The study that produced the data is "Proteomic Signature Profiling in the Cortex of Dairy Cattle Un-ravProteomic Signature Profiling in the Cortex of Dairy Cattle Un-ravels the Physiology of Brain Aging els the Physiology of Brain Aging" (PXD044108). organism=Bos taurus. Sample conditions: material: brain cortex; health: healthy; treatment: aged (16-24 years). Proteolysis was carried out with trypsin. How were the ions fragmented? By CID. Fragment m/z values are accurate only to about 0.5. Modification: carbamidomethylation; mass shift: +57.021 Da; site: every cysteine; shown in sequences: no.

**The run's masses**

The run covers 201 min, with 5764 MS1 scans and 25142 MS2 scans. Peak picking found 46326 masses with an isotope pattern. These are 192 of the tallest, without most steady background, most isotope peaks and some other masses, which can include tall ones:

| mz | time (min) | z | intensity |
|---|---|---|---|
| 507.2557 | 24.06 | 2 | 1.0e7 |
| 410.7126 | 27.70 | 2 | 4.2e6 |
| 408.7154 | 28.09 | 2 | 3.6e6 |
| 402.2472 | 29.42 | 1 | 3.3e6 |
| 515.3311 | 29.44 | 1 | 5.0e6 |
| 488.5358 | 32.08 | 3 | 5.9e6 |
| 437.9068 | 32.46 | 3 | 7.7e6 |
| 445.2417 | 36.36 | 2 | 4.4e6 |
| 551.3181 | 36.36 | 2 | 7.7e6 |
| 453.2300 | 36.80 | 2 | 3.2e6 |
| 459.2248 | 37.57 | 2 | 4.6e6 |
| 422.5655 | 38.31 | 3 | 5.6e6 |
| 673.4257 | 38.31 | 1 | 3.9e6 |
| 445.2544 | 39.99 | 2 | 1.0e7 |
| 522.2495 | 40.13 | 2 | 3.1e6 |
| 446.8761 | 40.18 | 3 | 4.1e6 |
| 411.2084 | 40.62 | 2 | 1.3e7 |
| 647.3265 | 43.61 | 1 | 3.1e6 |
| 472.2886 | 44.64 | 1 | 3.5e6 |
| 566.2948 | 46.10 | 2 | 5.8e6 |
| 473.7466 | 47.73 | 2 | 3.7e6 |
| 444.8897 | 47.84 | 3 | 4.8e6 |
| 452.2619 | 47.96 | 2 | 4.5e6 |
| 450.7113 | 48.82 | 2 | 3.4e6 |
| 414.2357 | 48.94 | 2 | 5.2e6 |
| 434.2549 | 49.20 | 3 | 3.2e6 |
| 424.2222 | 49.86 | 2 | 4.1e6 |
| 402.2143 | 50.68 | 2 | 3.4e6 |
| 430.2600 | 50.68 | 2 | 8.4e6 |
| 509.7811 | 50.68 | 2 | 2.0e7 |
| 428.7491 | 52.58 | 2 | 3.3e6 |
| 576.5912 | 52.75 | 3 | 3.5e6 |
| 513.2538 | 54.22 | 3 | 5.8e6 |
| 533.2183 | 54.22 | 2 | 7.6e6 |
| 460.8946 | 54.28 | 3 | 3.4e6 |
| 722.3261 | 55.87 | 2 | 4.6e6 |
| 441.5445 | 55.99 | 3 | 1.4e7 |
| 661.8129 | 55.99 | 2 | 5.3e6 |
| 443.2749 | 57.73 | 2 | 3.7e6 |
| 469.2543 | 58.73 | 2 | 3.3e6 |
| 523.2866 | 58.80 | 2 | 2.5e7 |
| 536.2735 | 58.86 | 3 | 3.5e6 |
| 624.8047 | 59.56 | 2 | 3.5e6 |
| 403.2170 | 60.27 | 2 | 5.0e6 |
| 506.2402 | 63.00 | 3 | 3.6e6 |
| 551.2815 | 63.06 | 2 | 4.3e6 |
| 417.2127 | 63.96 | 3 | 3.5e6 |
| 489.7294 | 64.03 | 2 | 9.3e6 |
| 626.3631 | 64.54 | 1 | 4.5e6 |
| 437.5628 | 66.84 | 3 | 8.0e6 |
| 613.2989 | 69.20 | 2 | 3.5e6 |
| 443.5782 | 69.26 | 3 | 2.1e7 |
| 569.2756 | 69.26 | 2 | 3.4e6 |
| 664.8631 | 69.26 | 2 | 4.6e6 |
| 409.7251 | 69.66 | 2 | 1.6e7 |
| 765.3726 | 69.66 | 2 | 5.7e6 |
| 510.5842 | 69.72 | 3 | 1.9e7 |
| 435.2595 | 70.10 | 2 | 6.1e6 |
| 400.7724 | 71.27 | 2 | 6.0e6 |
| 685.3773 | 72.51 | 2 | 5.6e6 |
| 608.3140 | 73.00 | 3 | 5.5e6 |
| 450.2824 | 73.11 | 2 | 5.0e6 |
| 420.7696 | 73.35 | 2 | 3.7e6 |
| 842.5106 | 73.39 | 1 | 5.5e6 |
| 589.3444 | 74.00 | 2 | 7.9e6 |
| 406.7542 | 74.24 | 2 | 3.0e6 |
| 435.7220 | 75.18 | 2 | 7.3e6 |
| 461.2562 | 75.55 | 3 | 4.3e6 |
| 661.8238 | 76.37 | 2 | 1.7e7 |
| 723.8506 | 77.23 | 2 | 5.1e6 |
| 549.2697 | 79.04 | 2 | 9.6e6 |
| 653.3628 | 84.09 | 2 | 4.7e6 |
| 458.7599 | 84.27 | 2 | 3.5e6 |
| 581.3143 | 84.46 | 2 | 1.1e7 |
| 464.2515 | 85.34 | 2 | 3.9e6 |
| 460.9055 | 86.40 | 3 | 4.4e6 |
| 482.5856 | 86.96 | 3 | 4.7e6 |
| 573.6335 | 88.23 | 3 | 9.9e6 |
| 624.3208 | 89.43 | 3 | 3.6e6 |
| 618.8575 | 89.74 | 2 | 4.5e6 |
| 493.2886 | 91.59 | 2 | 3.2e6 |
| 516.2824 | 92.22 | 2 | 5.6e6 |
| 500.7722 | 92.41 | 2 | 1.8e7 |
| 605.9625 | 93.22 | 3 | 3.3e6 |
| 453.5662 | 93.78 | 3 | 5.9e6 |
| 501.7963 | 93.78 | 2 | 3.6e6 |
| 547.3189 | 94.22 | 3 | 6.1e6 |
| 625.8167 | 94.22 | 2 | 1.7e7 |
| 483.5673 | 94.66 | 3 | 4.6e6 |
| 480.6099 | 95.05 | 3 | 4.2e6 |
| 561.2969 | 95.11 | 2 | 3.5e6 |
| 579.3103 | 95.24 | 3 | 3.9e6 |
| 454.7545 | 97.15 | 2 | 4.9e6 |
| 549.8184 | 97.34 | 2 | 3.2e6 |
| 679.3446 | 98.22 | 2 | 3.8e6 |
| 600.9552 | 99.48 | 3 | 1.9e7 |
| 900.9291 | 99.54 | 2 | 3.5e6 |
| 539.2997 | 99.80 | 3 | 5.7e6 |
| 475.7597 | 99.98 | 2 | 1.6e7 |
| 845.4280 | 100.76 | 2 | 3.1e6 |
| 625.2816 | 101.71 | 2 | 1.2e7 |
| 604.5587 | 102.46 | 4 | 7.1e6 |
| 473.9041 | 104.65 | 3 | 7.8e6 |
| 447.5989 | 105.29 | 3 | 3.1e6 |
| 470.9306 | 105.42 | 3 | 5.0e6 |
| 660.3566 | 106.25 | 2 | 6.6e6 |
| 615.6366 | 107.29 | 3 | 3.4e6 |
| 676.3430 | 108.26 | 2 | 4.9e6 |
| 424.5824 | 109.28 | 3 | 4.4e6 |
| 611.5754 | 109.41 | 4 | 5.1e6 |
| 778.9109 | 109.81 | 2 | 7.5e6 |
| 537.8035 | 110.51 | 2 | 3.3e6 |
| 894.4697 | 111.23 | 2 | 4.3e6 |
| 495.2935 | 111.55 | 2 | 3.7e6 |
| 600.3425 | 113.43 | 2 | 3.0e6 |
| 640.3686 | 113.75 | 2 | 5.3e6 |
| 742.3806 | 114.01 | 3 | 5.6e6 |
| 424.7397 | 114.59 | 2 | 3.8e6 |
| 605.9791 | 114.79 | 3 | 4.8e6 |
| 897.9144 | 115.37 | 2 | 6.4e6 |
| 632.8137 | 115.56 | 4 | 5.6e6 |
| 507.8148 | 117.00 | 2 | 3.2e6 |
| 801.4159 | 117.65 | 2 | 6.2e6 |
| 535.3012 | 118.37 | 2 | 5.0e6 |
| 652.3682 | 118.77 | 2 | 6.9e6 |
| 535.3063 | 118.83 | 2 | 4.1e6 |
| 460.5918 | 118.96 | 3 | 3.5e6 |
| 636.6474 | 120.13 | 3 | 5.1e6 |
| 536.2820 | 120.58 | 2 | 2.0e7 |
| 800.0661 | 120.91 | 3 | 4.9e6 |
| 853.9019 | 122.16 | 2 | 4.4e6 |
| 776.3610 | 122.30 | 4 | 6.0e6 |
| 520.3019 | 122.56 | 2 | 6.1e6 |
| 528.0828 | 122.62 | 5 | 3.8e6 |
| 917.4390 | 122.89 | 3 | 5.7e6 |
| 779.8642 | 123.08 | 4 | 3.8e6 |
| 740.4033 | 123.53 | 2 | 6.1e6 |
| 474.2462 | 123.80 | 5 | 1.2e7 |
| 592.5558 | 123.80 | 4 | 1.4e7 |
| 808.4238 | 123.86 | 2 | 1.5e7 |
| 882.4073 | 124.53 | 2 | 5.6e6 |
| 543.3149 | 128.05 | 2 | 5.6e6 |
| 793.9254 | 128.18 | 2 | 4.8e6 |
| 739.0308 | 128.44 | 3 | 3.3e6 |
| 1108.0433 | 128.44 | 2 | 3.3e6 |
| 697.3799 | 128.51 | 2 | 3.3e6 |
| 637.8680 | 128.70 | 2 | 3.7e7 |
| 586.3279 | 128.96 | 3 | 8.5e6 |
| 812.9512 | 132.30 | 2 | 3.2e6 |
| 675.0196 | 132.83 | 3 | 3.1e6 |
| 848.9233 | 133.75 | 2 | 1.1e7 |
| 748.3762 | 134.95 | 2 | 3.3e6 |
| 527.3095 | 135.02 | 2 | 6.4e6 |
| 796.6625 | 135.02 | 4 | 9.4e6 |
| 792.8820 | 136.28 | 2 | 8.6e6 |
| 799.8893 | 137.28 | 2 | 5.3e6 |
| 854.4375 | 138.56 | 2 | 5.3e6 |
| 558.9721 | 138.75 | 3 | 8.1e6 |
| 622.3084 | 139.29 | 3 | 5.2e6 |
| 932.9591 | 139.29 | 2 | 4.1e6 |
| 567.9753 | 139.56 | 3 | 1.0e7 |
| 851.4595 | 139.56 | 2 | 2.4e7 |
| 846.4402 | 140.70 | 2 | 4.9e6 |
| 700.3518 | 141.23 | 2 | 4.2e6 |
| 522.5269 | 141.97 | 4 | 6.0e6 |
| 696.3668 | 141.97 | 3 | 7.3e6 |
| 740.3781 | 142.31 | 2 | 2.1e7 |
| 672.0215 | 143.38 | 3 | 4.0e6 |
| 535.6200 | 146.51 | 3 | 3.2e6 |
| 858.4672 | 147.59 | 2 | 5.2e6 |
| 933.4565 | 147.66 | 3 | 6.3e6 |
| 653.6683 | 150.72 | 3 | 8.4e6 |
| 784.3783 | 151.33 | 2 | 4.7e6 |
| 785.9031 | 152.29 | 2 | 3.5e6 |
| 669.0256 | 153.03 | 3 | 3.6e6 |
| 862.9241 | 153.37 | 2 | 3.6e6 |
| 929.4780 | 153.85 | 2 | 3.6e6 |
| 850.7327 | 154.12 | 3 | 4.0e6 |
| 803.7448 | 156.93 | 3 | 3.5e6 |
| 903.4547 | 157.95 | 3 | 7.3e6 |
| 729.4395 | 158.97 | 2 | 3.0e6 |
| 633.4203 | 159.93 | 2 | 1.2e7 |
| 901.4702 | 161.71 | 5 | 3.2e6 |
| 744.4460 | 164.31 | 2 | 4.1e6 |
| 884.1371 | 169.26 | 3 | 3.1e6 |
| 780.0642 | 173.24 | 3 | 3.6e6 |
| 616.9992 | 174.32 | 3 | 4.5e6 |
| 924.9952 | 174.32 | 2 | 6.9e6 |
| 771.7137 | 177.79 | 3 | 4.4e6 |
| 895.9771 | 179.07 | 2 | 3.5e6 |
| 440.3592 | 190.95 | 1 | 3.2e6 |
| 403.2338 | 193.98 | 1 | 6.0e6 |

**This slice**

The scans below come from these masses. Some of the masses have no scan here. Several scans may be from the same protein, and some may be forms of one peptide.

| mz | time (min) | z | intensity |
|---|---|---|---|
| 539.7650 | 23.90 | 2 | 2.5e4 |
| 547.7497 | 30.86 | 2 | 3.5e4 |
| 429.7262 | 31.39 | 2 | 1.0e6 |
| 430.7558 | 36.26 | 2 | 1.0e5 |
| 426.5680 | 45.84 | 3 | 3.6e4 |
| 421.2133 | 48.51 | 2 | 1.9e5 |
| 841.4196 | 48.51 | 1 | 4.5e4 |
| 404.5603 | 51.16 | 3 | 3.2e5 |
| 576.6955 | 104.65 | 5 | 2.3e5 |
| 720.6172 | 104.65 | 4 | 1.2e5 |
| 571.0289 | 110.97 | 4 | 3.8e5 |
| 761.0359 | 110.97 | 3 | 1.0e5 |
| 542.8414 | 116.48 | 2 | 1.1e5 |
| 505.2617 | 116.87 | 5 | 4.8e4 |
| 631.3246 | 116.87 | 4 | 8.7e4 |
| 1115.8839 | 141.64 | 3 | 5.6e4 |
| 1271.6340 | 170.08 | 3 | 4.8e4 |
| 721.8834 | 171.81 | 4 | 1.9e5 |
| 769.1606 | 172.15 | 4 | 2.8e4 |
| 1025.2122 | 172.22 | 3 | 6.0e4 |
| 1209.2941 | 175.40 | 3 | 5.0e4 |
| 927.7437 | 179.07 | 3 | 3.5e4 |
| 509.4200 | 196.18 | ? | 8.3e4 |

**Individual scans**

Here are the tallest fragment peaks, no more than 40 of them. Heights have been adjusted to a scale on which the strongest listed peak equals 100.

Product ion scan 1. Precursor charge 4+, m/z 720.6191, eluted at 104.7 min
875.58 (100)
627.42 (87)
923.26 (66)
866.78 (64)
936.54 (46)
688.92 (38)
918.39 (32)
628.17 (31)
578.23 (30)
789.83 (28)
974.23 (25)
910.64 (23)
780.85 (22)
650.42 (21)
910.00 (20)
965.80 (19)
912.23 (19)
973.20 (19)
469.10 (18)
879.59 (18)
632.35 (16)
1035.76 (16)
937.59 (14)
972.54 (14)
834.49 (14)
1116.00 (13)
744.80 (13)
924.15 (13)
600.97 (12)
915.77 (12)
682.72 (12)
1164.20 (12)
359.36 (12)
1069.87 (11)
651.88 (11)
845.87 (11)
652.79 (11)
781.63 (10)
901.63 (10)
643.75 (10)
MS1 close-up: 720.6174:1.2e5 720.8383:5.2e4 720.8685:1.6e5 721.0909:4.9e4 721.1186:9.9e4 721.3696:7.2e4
Interpretation: KKPSIGGGGFSDKDLEDIVGGGDYKPDK 90%
Source protein: CD99 antigen-like protein 2 (CD99L2, A1A4K1)
Assigned peaks: y3 at 359.36, y5 at 650.42, y8 at 879.59, y9 at 936.54, y9^2 at 469.10, y10 at 1035.76, b17^2 at 866.78, b17^3 at 578.23, b18^2 at 923.26, b19^2 at 972.54, b23^2 at 1116.00, a10 at 901.63, y5-H2O or y12^2 at 632.35, b15^2 or y14-H2O^2 at 744.80, y9 isotope at 937.59

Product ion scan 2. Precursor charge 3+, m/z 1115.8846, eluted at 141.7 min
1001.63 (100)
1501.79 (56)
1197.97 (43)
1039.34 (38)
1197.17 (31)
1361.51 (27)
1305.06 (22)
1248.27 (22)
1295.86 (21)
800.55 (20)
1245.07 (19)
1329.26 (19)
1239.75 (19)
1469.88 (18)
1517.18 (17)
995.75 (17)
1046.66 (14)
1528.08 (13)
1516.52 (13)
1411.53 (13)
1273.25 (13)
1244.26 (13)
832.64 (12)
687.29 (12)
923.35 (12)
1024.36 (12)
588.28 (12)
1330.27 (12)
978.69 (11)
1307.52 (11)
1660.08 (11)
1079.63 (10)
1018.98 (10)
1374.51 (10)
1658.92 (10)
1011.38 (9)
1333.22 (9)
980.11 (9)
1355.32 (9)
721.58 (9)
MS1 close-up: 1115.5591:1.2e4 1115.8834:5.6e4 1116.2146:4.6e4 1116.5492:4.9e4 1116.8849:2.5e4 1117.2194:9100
Interpretation: TPDPNVLLTPQ[+0.9840]EEDHLEGDTEVDVIAEQLK 65%; TPDPNVLLTPQEEDHLEGDTEVDVIAEQLK picked at isotope +1 10%
Source protein: Dmx like 2 (DMXL2, F1MWB8), if the peptide is right
Assigned peaks, taking the likeliest candidate: y5 at 588.28, y7 at 800.55, y15 at 1658.92, y21^2 at 1197.97, y23^2 at 1305.06, y25^2 at 1411.53, y27^2 at 1517.18, y22-H2O^2 at 1239.75, y15 isotope at 1660.08

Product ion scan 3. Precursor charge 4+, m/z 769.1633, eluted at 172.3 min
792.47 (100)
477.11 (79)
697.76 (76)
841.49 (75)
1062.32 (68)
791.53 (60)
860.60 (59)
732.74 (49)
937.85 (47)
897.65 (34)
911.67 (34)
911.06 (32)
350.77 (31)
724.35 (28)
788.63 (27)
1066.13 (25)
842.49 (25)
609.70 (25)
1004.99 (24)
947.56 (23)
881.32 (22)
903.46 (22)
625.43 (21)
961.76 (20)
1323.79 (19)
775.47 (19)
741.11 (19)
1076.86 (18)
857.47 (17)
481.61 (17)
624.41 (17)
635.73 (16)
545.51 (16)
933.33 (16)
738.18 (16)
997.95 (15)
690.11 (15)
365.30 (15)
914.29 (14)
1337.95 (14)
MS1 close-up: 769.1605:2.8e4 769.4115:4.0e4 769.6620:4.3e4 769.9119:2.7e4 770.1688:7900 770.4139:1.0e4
Interpretation: VPADLGAETGLQQLVGALCDLPRPEGLQR 90%
Source protein: Sepiapterin reductase (SPR, Q17QK8)
Assigned peaks: y8^2 at 477.11, y14^2 at 791.53, y16^2 at 897.65, y17^2 at 961.76, y20^3 at 741.11, y24^3 at 860.60, b7 at 624.41, b10 at 911.67, b14^2 at 697.76, b16^2 at 775.47, b19^2 at 947.56, b20^2 at 1004.99, y11-NH3 at 1323.79, b4-H2O at 365.30, b15-H2O^2 at 738.18

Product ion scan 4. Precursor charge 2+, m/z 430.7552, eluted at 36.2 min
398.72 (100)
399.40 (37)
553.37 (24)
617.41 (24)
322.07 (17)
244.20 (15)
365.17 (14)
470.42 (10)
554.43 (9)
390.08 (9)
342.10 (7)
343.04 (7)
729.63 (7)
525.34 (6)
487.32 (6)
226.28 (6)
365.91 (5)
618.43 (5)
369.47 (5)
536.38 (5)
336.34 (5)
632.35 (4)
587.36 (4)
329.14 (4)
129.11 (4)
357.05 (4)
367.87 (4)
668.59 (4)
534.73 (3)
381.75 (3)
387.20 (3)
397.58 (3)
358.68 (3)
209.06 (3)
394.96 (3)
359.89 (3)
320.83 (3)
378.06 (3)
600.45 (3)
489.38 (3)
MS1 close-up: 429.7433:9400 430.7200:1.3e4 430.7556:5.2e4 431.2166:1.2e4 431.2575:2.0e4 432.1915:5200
Interpretation: KM[+15.9949]GGKVPK 60%; RVTIM[+15.9949]PK 5%
Source protein: Histone H1.8 (H1-8, Q3HNG7), if the peptide is right
Assigned peaks, taking the likeliest candidate: y2 at 244.20, b4 at 390.08, b6 at 617.41, y1-H2O at 129.11, b6 isotope at 618.43

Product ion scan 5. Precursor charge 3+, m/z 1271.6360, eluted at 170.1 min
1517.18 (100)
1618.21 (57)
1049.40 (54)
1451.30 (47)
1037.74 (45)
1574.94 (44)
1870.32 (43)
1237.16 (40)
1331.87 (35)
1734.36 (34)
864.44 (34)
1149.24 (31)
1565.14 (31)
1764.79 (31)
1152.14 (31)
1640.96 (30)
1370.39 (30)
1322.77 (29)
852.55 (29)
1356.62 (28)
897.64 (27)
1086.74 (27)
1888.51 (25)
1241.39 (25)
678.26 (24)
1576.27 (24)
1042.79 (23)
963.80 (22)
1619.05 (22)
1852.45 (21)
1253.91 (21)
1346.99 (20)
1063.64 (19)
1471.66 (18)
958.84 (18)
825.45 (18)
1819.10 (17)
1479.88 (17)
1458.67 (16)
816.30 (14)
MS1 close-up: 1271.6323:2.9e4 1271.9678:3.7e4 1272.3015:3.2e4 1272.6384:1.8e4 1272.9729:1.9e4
Interpretation: SNGLGPVLSGNTAYPVISCPPLTPDWGAQDVWSSLR picked at isotope +1 55%
Source protein: Phosphoribosylaminoimidazole carboxylase (PAICS, F1MN04), if the peptide is right
Assigned peaks: y13 at 1517.18, y14 at 1618.21, y19^2 at 1086.74, y22^2 at 1241.39, y23^2 at 1322.77, b14 at 1331.87, b17 at 1640.96, y14 isotope at 1619.05

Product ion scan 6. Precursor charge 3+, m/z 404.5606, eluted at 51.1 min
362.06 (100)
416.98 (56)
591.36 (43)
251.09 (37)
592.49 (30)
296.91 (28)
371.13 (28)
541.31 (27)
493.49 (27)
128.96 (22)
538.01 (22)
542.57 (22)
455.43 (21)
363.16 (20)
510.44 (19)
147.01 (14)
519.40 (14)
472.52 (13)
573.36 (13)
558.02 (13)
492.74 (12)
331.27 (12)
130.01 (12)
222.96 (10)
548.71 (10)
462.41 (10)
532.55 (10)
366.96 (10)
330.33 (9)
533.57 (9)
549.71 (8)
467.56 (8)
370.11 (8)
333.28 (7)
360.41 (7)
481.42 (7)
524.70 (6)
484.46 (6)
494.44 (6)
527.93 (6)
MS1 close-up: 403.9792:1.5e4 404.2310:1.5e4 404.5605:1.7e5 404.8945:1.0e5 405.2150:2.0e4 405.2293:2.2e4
Interpretation: HLELKEESVK 99%
Source protein: Atlastin-1 (ATL1, Q58D72)
Assigned peaks: y1 at 147.01, y3 at 333.28, y4 at 462.41, y5 at 591.36, y6^2 at 360.41, y7^2 at 416.98, y8^2 at 481.42, y9^2 at 538.01, b3-H2O at 362.06, b2 or b6^3 at 251.09, b3-H2O isotope at 363.16

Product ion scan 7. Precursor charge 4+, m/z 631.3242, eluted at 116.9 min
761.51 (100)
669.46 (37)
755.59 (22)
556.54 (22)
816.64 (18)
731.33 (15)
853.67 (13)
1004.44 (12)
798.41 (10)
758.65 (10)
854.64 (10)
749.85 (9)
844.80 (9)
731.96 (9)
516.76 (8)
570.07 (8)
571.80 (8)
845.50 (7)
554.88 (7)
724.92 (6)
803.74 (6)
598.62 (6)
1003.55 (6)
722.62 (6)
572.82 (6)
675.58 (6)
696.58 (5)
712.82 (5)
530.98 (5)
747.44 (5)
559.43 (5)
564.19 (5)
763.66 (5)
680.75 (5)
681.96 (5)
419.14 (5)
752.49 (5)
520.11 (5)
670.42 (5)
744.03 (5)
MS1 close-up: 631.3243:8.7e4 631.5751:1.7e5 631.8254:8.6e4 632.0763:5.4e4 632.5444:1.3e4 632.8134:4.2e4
Interpretation: LKFQDWDKTSLENTFIHNTGK 99%
Source protein: Receptor-type tyrosine-protein phosphatase zeta (PTPRZ1, F1MGK5)
Assigned peaks: y5 at 556.54, y6 at 669.46, y7 at 816.64, y9^2 at 516.76, y13^2 at 731.33, y17^2 at 1003.55, y19^3 at 761.51, b13^2 at 803.74, b14^3 at 570.07, y6 isotope at 670.42

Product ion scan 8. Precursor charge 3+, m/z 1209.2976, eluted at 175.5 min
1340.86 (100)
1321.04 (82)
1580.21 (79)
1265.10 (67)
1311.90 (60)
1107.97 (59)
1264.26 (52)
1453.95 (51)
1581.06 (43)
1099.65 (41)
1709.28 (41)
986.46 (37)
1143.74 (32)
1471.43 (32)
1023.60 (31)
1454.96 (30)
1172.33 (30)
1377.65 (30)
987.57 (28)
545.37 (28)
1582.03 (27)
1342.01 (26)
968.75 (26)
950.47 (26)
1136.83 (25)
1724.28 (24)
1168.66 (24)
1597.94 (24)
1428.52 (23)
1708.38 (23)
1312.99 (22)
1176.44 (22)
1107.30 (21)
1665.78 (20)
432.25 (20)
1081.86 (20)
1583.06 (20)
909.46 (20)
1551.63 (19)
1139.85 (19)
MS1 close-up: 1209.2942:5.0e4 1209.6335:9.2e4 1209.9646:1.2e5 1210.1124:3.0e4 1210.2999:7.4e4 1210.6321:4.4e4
Interpretation: LPSGLGCSTILSPEGSAQFAAQIFGLNNHLIWAR 99%
Source protein: Phosphoribosylaminoimidazole carboxylase (PAICS, F1MN04)
Assigned peaks: y3 at 432.25, y4 at 545.37, y7 at 909.46, y8 at 1023.60, y9 at 1136.83, y11 at 1340.86, y12 at 1453.95, y20^2 at 1107.97, y21^2 at 1172.33, y23^2 at 1264.26, y24^2 at 1321.04, y25^2 at 1377.65, y27^2 at 1471.43, y28^2 at 1551.63, y29^2 at 1580.21, y32^2 at 1708.38, b10 at 986.46, b11 at 1099.65, b23^2 at 1143.74, b31^2 at 1597.94, y24-H2O^2 at 1311.90, b12-H2O at 1168.66, y11 isotope at 1342.01, y12 isotope at 1454.96

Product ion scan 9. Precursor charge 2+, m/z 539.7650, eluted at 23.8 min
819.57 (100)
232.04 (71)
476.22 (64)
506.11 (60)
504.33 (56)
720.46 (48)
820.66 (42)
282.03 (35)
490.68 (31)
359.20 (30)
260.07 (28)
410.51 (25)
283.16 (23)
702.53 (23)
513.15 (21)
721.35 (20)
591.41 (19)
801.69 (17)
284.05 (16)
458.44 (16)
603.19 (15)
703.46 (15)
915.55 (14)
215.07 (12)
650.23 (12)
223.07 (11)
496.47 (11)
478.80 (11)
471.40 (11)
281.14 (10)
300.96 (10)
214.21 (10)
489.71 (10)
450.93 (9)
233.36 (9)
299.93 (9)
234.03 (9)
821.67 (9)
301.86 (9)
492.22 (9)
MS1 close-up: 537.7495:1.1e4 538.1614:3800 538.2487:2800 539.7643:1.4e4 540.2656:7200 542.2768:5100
Interpretation: CVVEDKNSK 99%
Source protein: Limbic system associated membrane protein (LSAMP, A0A3Q1MYV4)
Assigned peaks: y2 at 234.03, y4 at 476.22, y5 at 591.41, y6 at 720.46, y7 at 819.57, y7^2 at 410.51, b2 at 260.07, b3 at 359.20, b5 at 603.19, b8-NH3 at 915.55, a2 at 232.04, y6 isotope at 721.35, y7 isotope at 820.66

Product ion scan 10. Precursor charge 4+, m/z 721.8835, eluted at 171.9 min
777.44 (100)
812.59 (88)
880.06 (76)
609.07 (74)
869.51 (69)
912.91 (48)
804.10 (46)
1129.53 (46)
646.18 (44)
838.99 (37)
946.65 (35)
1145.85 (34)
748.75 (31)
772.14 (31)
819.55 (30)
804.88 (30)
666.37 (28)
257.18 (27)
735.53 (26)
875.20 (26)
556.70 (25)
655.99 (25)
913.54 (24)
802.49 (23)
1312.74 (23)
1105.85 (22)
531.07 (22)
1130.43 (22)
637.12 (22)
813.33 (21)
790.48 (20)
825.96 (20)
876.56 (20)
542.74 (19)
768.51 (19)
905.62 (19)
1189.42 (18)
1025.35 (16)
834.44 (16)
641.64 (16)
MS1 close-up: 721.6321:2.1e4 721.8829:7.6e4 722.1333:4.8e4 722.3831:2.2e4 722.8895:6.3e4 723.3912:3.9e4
Interpretation: KQEIIKVTEQLIEAISNGDFESYTK picked at isotope +1 70%; KQEIIKVTEQ[+0.9840]LIEAISNGDFESYTK 5%; KQEIIKVTEQLIEAISN[+0.9840]GDFESYTK 5%
Source protein: calcium/calmodulin-dependent protein kinase (CAMK2A, Q08E45)
Assigned peaks, taking the likeliest candidate: y8 at 946.65, y9^2 at 531.07, y12^2 at 666.37, y23^3 at 876.56, b2 at 257.18, b11^2 at 655.99, b13^2 at 777.44, b14^2 at 812.59, b15^2 at 869.51, b16^2 at 912.91, b16^3 at 609.07, b20^2 or y10-H2O at 1129.53

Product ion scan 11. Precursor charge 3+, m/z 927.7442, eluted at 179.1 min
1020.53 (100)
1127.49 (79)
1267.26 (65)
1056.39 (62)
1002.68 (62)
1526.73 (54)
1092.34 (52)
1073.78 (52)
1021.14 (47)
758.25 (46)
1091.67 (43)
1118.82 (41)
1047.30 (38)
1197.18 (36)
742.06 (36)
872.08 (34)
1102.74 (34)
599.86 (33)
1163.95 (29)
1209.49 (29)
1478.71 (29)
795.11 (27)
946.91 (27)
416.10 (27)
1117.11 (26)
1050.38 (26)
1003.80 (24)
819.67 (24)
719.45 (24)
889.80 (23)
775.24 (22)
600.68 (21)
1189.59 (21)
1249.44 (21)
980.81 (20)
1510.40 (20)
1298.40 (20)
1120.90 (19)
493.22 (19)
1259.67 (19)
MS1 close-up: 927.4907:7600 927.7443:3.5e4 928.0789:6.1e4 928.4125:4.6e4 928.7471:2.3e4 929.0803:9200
Interpretation: [+42.0106]-MELLAAAFNAACAVDHDSSTSESDAR 90%
Source protein: Ephexin-1 (NGEF, Q08DA6)
Assigned peaks: y17^2 at 889.80, y18^2 at 946.91, y19^2 at 1020.53, y21^2 at 1091.67, b3 at 416.10, b5 at 599.86, b7 at 742.06, b21^2 at 1102.74, b20-H2O^2 at 1050.38, y20^2 or b10-H2O at 1056.39, b24-H2O^2 or b24-NH3^2 at 1259.67

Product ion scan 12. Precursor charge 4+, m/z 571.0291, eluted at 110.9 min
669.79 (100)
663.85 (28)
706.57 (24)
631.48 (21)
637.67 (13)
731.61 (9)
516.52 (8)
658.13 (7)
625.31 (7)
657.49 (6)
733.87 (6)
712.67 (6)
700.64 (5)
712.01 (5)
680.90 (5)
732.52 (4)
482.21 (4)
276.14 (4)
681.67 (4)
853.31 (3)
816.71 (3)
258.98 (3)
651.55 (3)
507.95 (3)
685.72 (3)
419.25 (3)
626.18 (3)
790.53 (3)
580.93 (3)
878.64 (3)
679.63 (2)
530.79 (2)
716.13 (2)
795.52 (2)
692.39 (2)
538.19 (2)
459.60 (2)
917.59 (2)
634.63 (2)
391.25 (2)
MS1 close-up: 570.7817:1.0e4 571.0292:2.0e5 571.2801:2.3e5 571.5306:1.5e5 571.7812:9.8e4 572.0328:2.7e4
Relative to scan 7, this peptide measures about 241.18 Da lighter. Shared peaks include scan 7's y7, y9^2 and y13^2.
Interpretation: FQDWDKTSLENTFIHNTGK 99%
Source protein: Receptor-type tyrosine-protein phosphatase zeta (PTPRZ1, F1MGK5)
Assigned peaks: y7 at 816.71, y8 at 917.59, y9^2 at 516.52, y11^2 at 637.67, y13^2 at 731.61, y15^2 at 853.31, y16^3 at 631.48, b3 at 391.25, b5 at 692.39, y6-H2O at 651.55, y6 or y17^3 at 669.79

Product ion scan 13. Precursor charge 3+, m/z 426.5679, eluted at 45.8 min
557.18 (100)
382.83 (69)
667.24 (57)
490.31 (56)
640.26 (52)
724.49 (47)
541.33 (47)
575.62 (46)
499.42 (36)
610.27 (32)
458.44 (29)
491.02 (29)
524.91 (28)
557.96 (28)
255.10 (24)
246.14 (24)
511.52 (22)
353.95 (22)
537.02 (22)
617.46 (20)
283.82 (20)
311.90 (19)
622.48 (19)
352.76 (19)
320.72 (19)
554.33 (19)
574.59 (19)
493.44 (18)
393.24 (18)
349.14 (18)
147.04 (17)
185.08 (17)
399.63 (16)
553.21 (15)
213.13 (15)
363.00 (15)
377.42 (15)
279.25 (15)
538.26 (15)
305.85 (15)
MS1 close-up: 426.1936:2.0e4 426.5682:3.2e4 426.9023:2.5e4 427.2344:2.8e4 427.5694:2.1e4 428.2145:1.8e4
Interpretation: KKPSIGGGGFSDK 99%
Source protein: CD99 antigen-like protein 2 (CD99L2, A1A4K1)
Assigned peaks: y1 at 147.04, y3 at 349.14, y5 at 553.21, y6 at 610.27, y6^2 at 305.85, y7 at 667.24, y8 at 724.49, y11^2 at 511.52, y12^2 at 575.62, b5 at 554.33, b9-H2O^2 at 382.83, y8^2 or b8^2 at 363.00

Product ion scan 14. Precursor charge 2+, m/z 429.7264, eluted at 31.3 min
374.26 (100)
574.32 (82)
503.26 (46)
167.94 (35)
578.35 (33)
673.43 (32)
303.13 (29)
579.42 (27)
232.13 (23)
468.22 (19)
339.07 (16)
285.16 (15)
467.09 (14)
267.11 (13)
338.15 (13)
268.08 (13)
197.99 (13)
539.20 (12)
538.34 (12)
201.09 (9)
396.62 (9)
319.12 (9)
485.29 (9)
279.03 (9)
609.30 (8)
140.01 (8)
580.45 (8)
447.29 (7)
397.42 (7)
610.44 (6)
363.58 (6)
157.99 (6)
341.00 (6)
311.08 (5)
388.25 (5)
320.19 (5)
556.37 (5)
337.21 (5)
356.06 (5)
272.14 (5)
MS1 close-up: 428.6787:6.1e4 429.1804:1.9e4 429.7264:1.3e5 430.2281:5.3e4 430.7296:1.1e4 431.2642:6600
Interpretation: QGVAEAAGR 99%
Source protein: Alpha-synuclein (SNCA, Q3T0G8)
Assigned peaks: y2 at 232.13, y3 at 303.13, y4 at 374.26, y5 at 503.26, y6 at 574.32, y7 at 673.43, y7^2 at 337.21, b3 at 285.16, b4 at 356.06, b5 at 485.29, b3-H2O at 267.11, b4-H2O at 338.15, b5-NH3 at 468.22, b6-H2O at 538.34, b6-NH3 at 539.20, b7-H2O at 609.30

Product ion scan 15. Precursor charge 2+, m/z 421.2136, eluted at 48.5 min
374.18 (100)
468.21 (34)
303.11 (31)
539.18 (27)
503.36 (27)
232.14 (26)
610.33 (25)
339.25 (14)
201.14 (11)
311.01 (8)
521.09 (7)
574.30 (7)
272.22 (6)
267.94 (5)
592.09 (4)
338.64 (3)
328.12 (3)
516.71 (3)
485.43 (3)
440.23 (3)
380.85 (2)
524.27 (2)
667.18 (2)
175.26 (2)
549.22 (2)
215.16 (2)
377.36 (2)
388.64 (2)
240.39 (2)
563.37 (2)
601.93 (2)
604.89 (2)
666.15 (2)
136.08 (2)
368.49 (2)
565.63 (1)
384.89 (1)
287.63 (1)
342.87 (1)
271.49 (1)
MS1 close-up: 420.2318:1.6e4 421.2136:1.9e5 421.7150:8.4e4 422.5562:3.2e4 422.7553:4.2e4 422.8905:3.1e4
Relative to scan 14, this peptide measures about 17.03 Da lighter. Shared peaks include that scan's y2, y3, y4, y5 and y6. Shifted by that mass: scan 14's b3 to 267.94, b4 to 339.25, b5 to 468.21.
Interpretation: [-17.0265]-QGVAEAAGR 99%
Source protein: Alpha-synuclein (SNCA, Q3T0G8)
Assigned peaks: y1 at 175.26, y2 at 232.14, y3 at 303.11, y4 at 374.18, y5 at 503.36, y6 at 574.30, b3 at 267.94, b4 at 339.25, b5 at 468.21, b6 at 539.18, b7 at 610.33, b8 at 667.18, y5-H2O at 485.43, b6-H2O at 521.09, a5 at 440.23

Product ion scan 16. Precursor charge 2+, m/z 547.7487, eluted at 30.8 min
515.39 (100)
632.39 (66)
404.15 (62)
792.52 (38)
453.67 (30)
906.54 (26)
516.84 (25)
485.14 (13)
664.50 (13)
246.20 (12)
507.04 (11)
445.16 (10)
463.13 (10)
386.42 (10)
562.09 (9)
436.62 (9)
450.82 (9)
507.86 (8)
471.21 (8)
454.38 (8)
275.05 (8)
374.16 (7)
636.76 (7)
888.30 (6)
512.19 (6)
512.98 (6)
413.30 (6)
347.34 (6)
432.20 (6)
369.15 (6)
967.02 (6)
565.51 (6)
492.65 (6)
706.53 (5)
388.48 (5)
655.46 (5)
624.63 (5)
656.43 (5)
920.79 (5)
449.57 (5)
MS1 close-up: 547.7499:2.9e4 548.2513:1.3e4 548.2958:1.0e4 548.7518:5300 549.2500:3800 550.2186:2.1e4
Interpretation: LNCPFCGAR 95%
Source protein: E3 ubiquitin-protein ligase RNF180 (RNF180, E1BMC5)
Assigned peaks: y2 at 246.20, y4 at 463.13, b4 at 485.14, b5 at 632.39, b6 at 792.52

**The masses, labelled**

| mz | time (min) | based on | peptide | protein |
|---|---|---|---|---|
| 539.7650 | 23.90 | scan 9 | CVVEDKNSK | LSAMP |
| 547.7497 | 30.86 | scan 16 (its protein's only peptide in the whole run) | LNCPFCGAR | RNF180 (rests on one peptide) |
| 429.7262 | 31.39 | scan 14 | QGVAEAAGR | SNCA |
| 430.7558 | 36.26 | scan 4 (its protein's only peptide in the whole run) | KM[+15.9949]GGKVPK (uncertain) | H1-8, if the peptide is right (rests on one peptide) |
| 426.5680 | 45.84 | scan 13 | KKPSIGGGGFSDK | CD99L2 |
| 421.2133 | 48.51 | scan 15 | [-17.0265]-QGVAEAAGR | SNCA |
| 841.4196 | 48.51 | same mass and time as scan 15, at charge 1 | [-17.0265]-QGVAEAAGR | SNCA |
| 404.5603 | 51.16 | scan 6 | HLELKEESVK | ATL1 |
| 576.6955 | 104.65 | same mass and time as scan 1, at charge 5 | KKPSIGGGGFSDKDLEDIVGGGDYKPDK | CD99L2 |
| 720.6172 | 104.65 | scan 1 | KKPSIGGGGFSDKDLEDIVGGGDYKPDK | CD99L2 |
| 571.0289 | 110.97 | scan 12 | FQDWDKTSLENTFIHNTGK | PTPRZ1 |
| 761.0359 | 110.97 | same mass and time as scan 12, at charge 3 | FQDWDKTSLENTFIHNTGK | PTPRZ1 |
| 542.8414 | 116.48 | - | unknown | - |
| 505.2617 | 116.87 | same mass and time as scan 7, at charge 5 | LKFQDWDKTSLENTFIHNTGK | PTPRZ1 |
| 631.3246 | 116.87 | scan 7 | LKFQDWDKTSLENTFIHNTGK | PTPRZ1 |
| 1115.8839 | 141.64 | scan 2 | TPDPNVLLTPQ[+0.9840]EEDHLEGDTEVDVIAEQLK (uncertain) | DMXL2, if the peptide is right |
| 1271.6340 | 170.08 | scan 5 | SNGLGPVLSGNTAYPVISCPPLTPDWGAQDVWSSLR picked at isotope +1 (uncertain) | PAICS, if the peptide is right |
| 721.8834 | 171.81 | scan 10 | KQEIIKVTEQLIEAISNGDFESYTK picked at isotope +1 (modification uncertain) | CAMK2A |
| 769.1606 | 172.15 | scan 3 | VPADLGAETGLQQLVGALCDLPRPEGLQR | SPR |
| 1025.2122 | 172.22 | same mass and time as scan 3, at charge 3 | VPADLGAETGLQQLVGALCDLPRPEGLQR | SPR |
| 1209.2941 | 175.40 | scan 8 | LPSGLGCSTILSPEGSAQFAAQIFGLNNHLIWAR | PAICS |
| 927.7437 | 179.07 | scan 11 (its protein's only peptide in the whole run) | [+42.0106]-MELLAAAFNAACAVDHDSSTSESDAR | NGEF (rests on one peptide) |
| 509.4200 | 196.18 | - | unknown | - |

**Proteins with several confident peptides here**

- Scans 1 and 13: 2 peptides of CD99 antigen-like protein 2 (CD99L2, A1A4K1). These scans cover residues 91-118 of its 217 residues.
- Scans 7 and 12: 2 peptides of Receptor-type tyrosine-protein phosphatase zeta (PTPRZ1, F1MGK5). These scans cover residues 80-100 of its 2323 residues.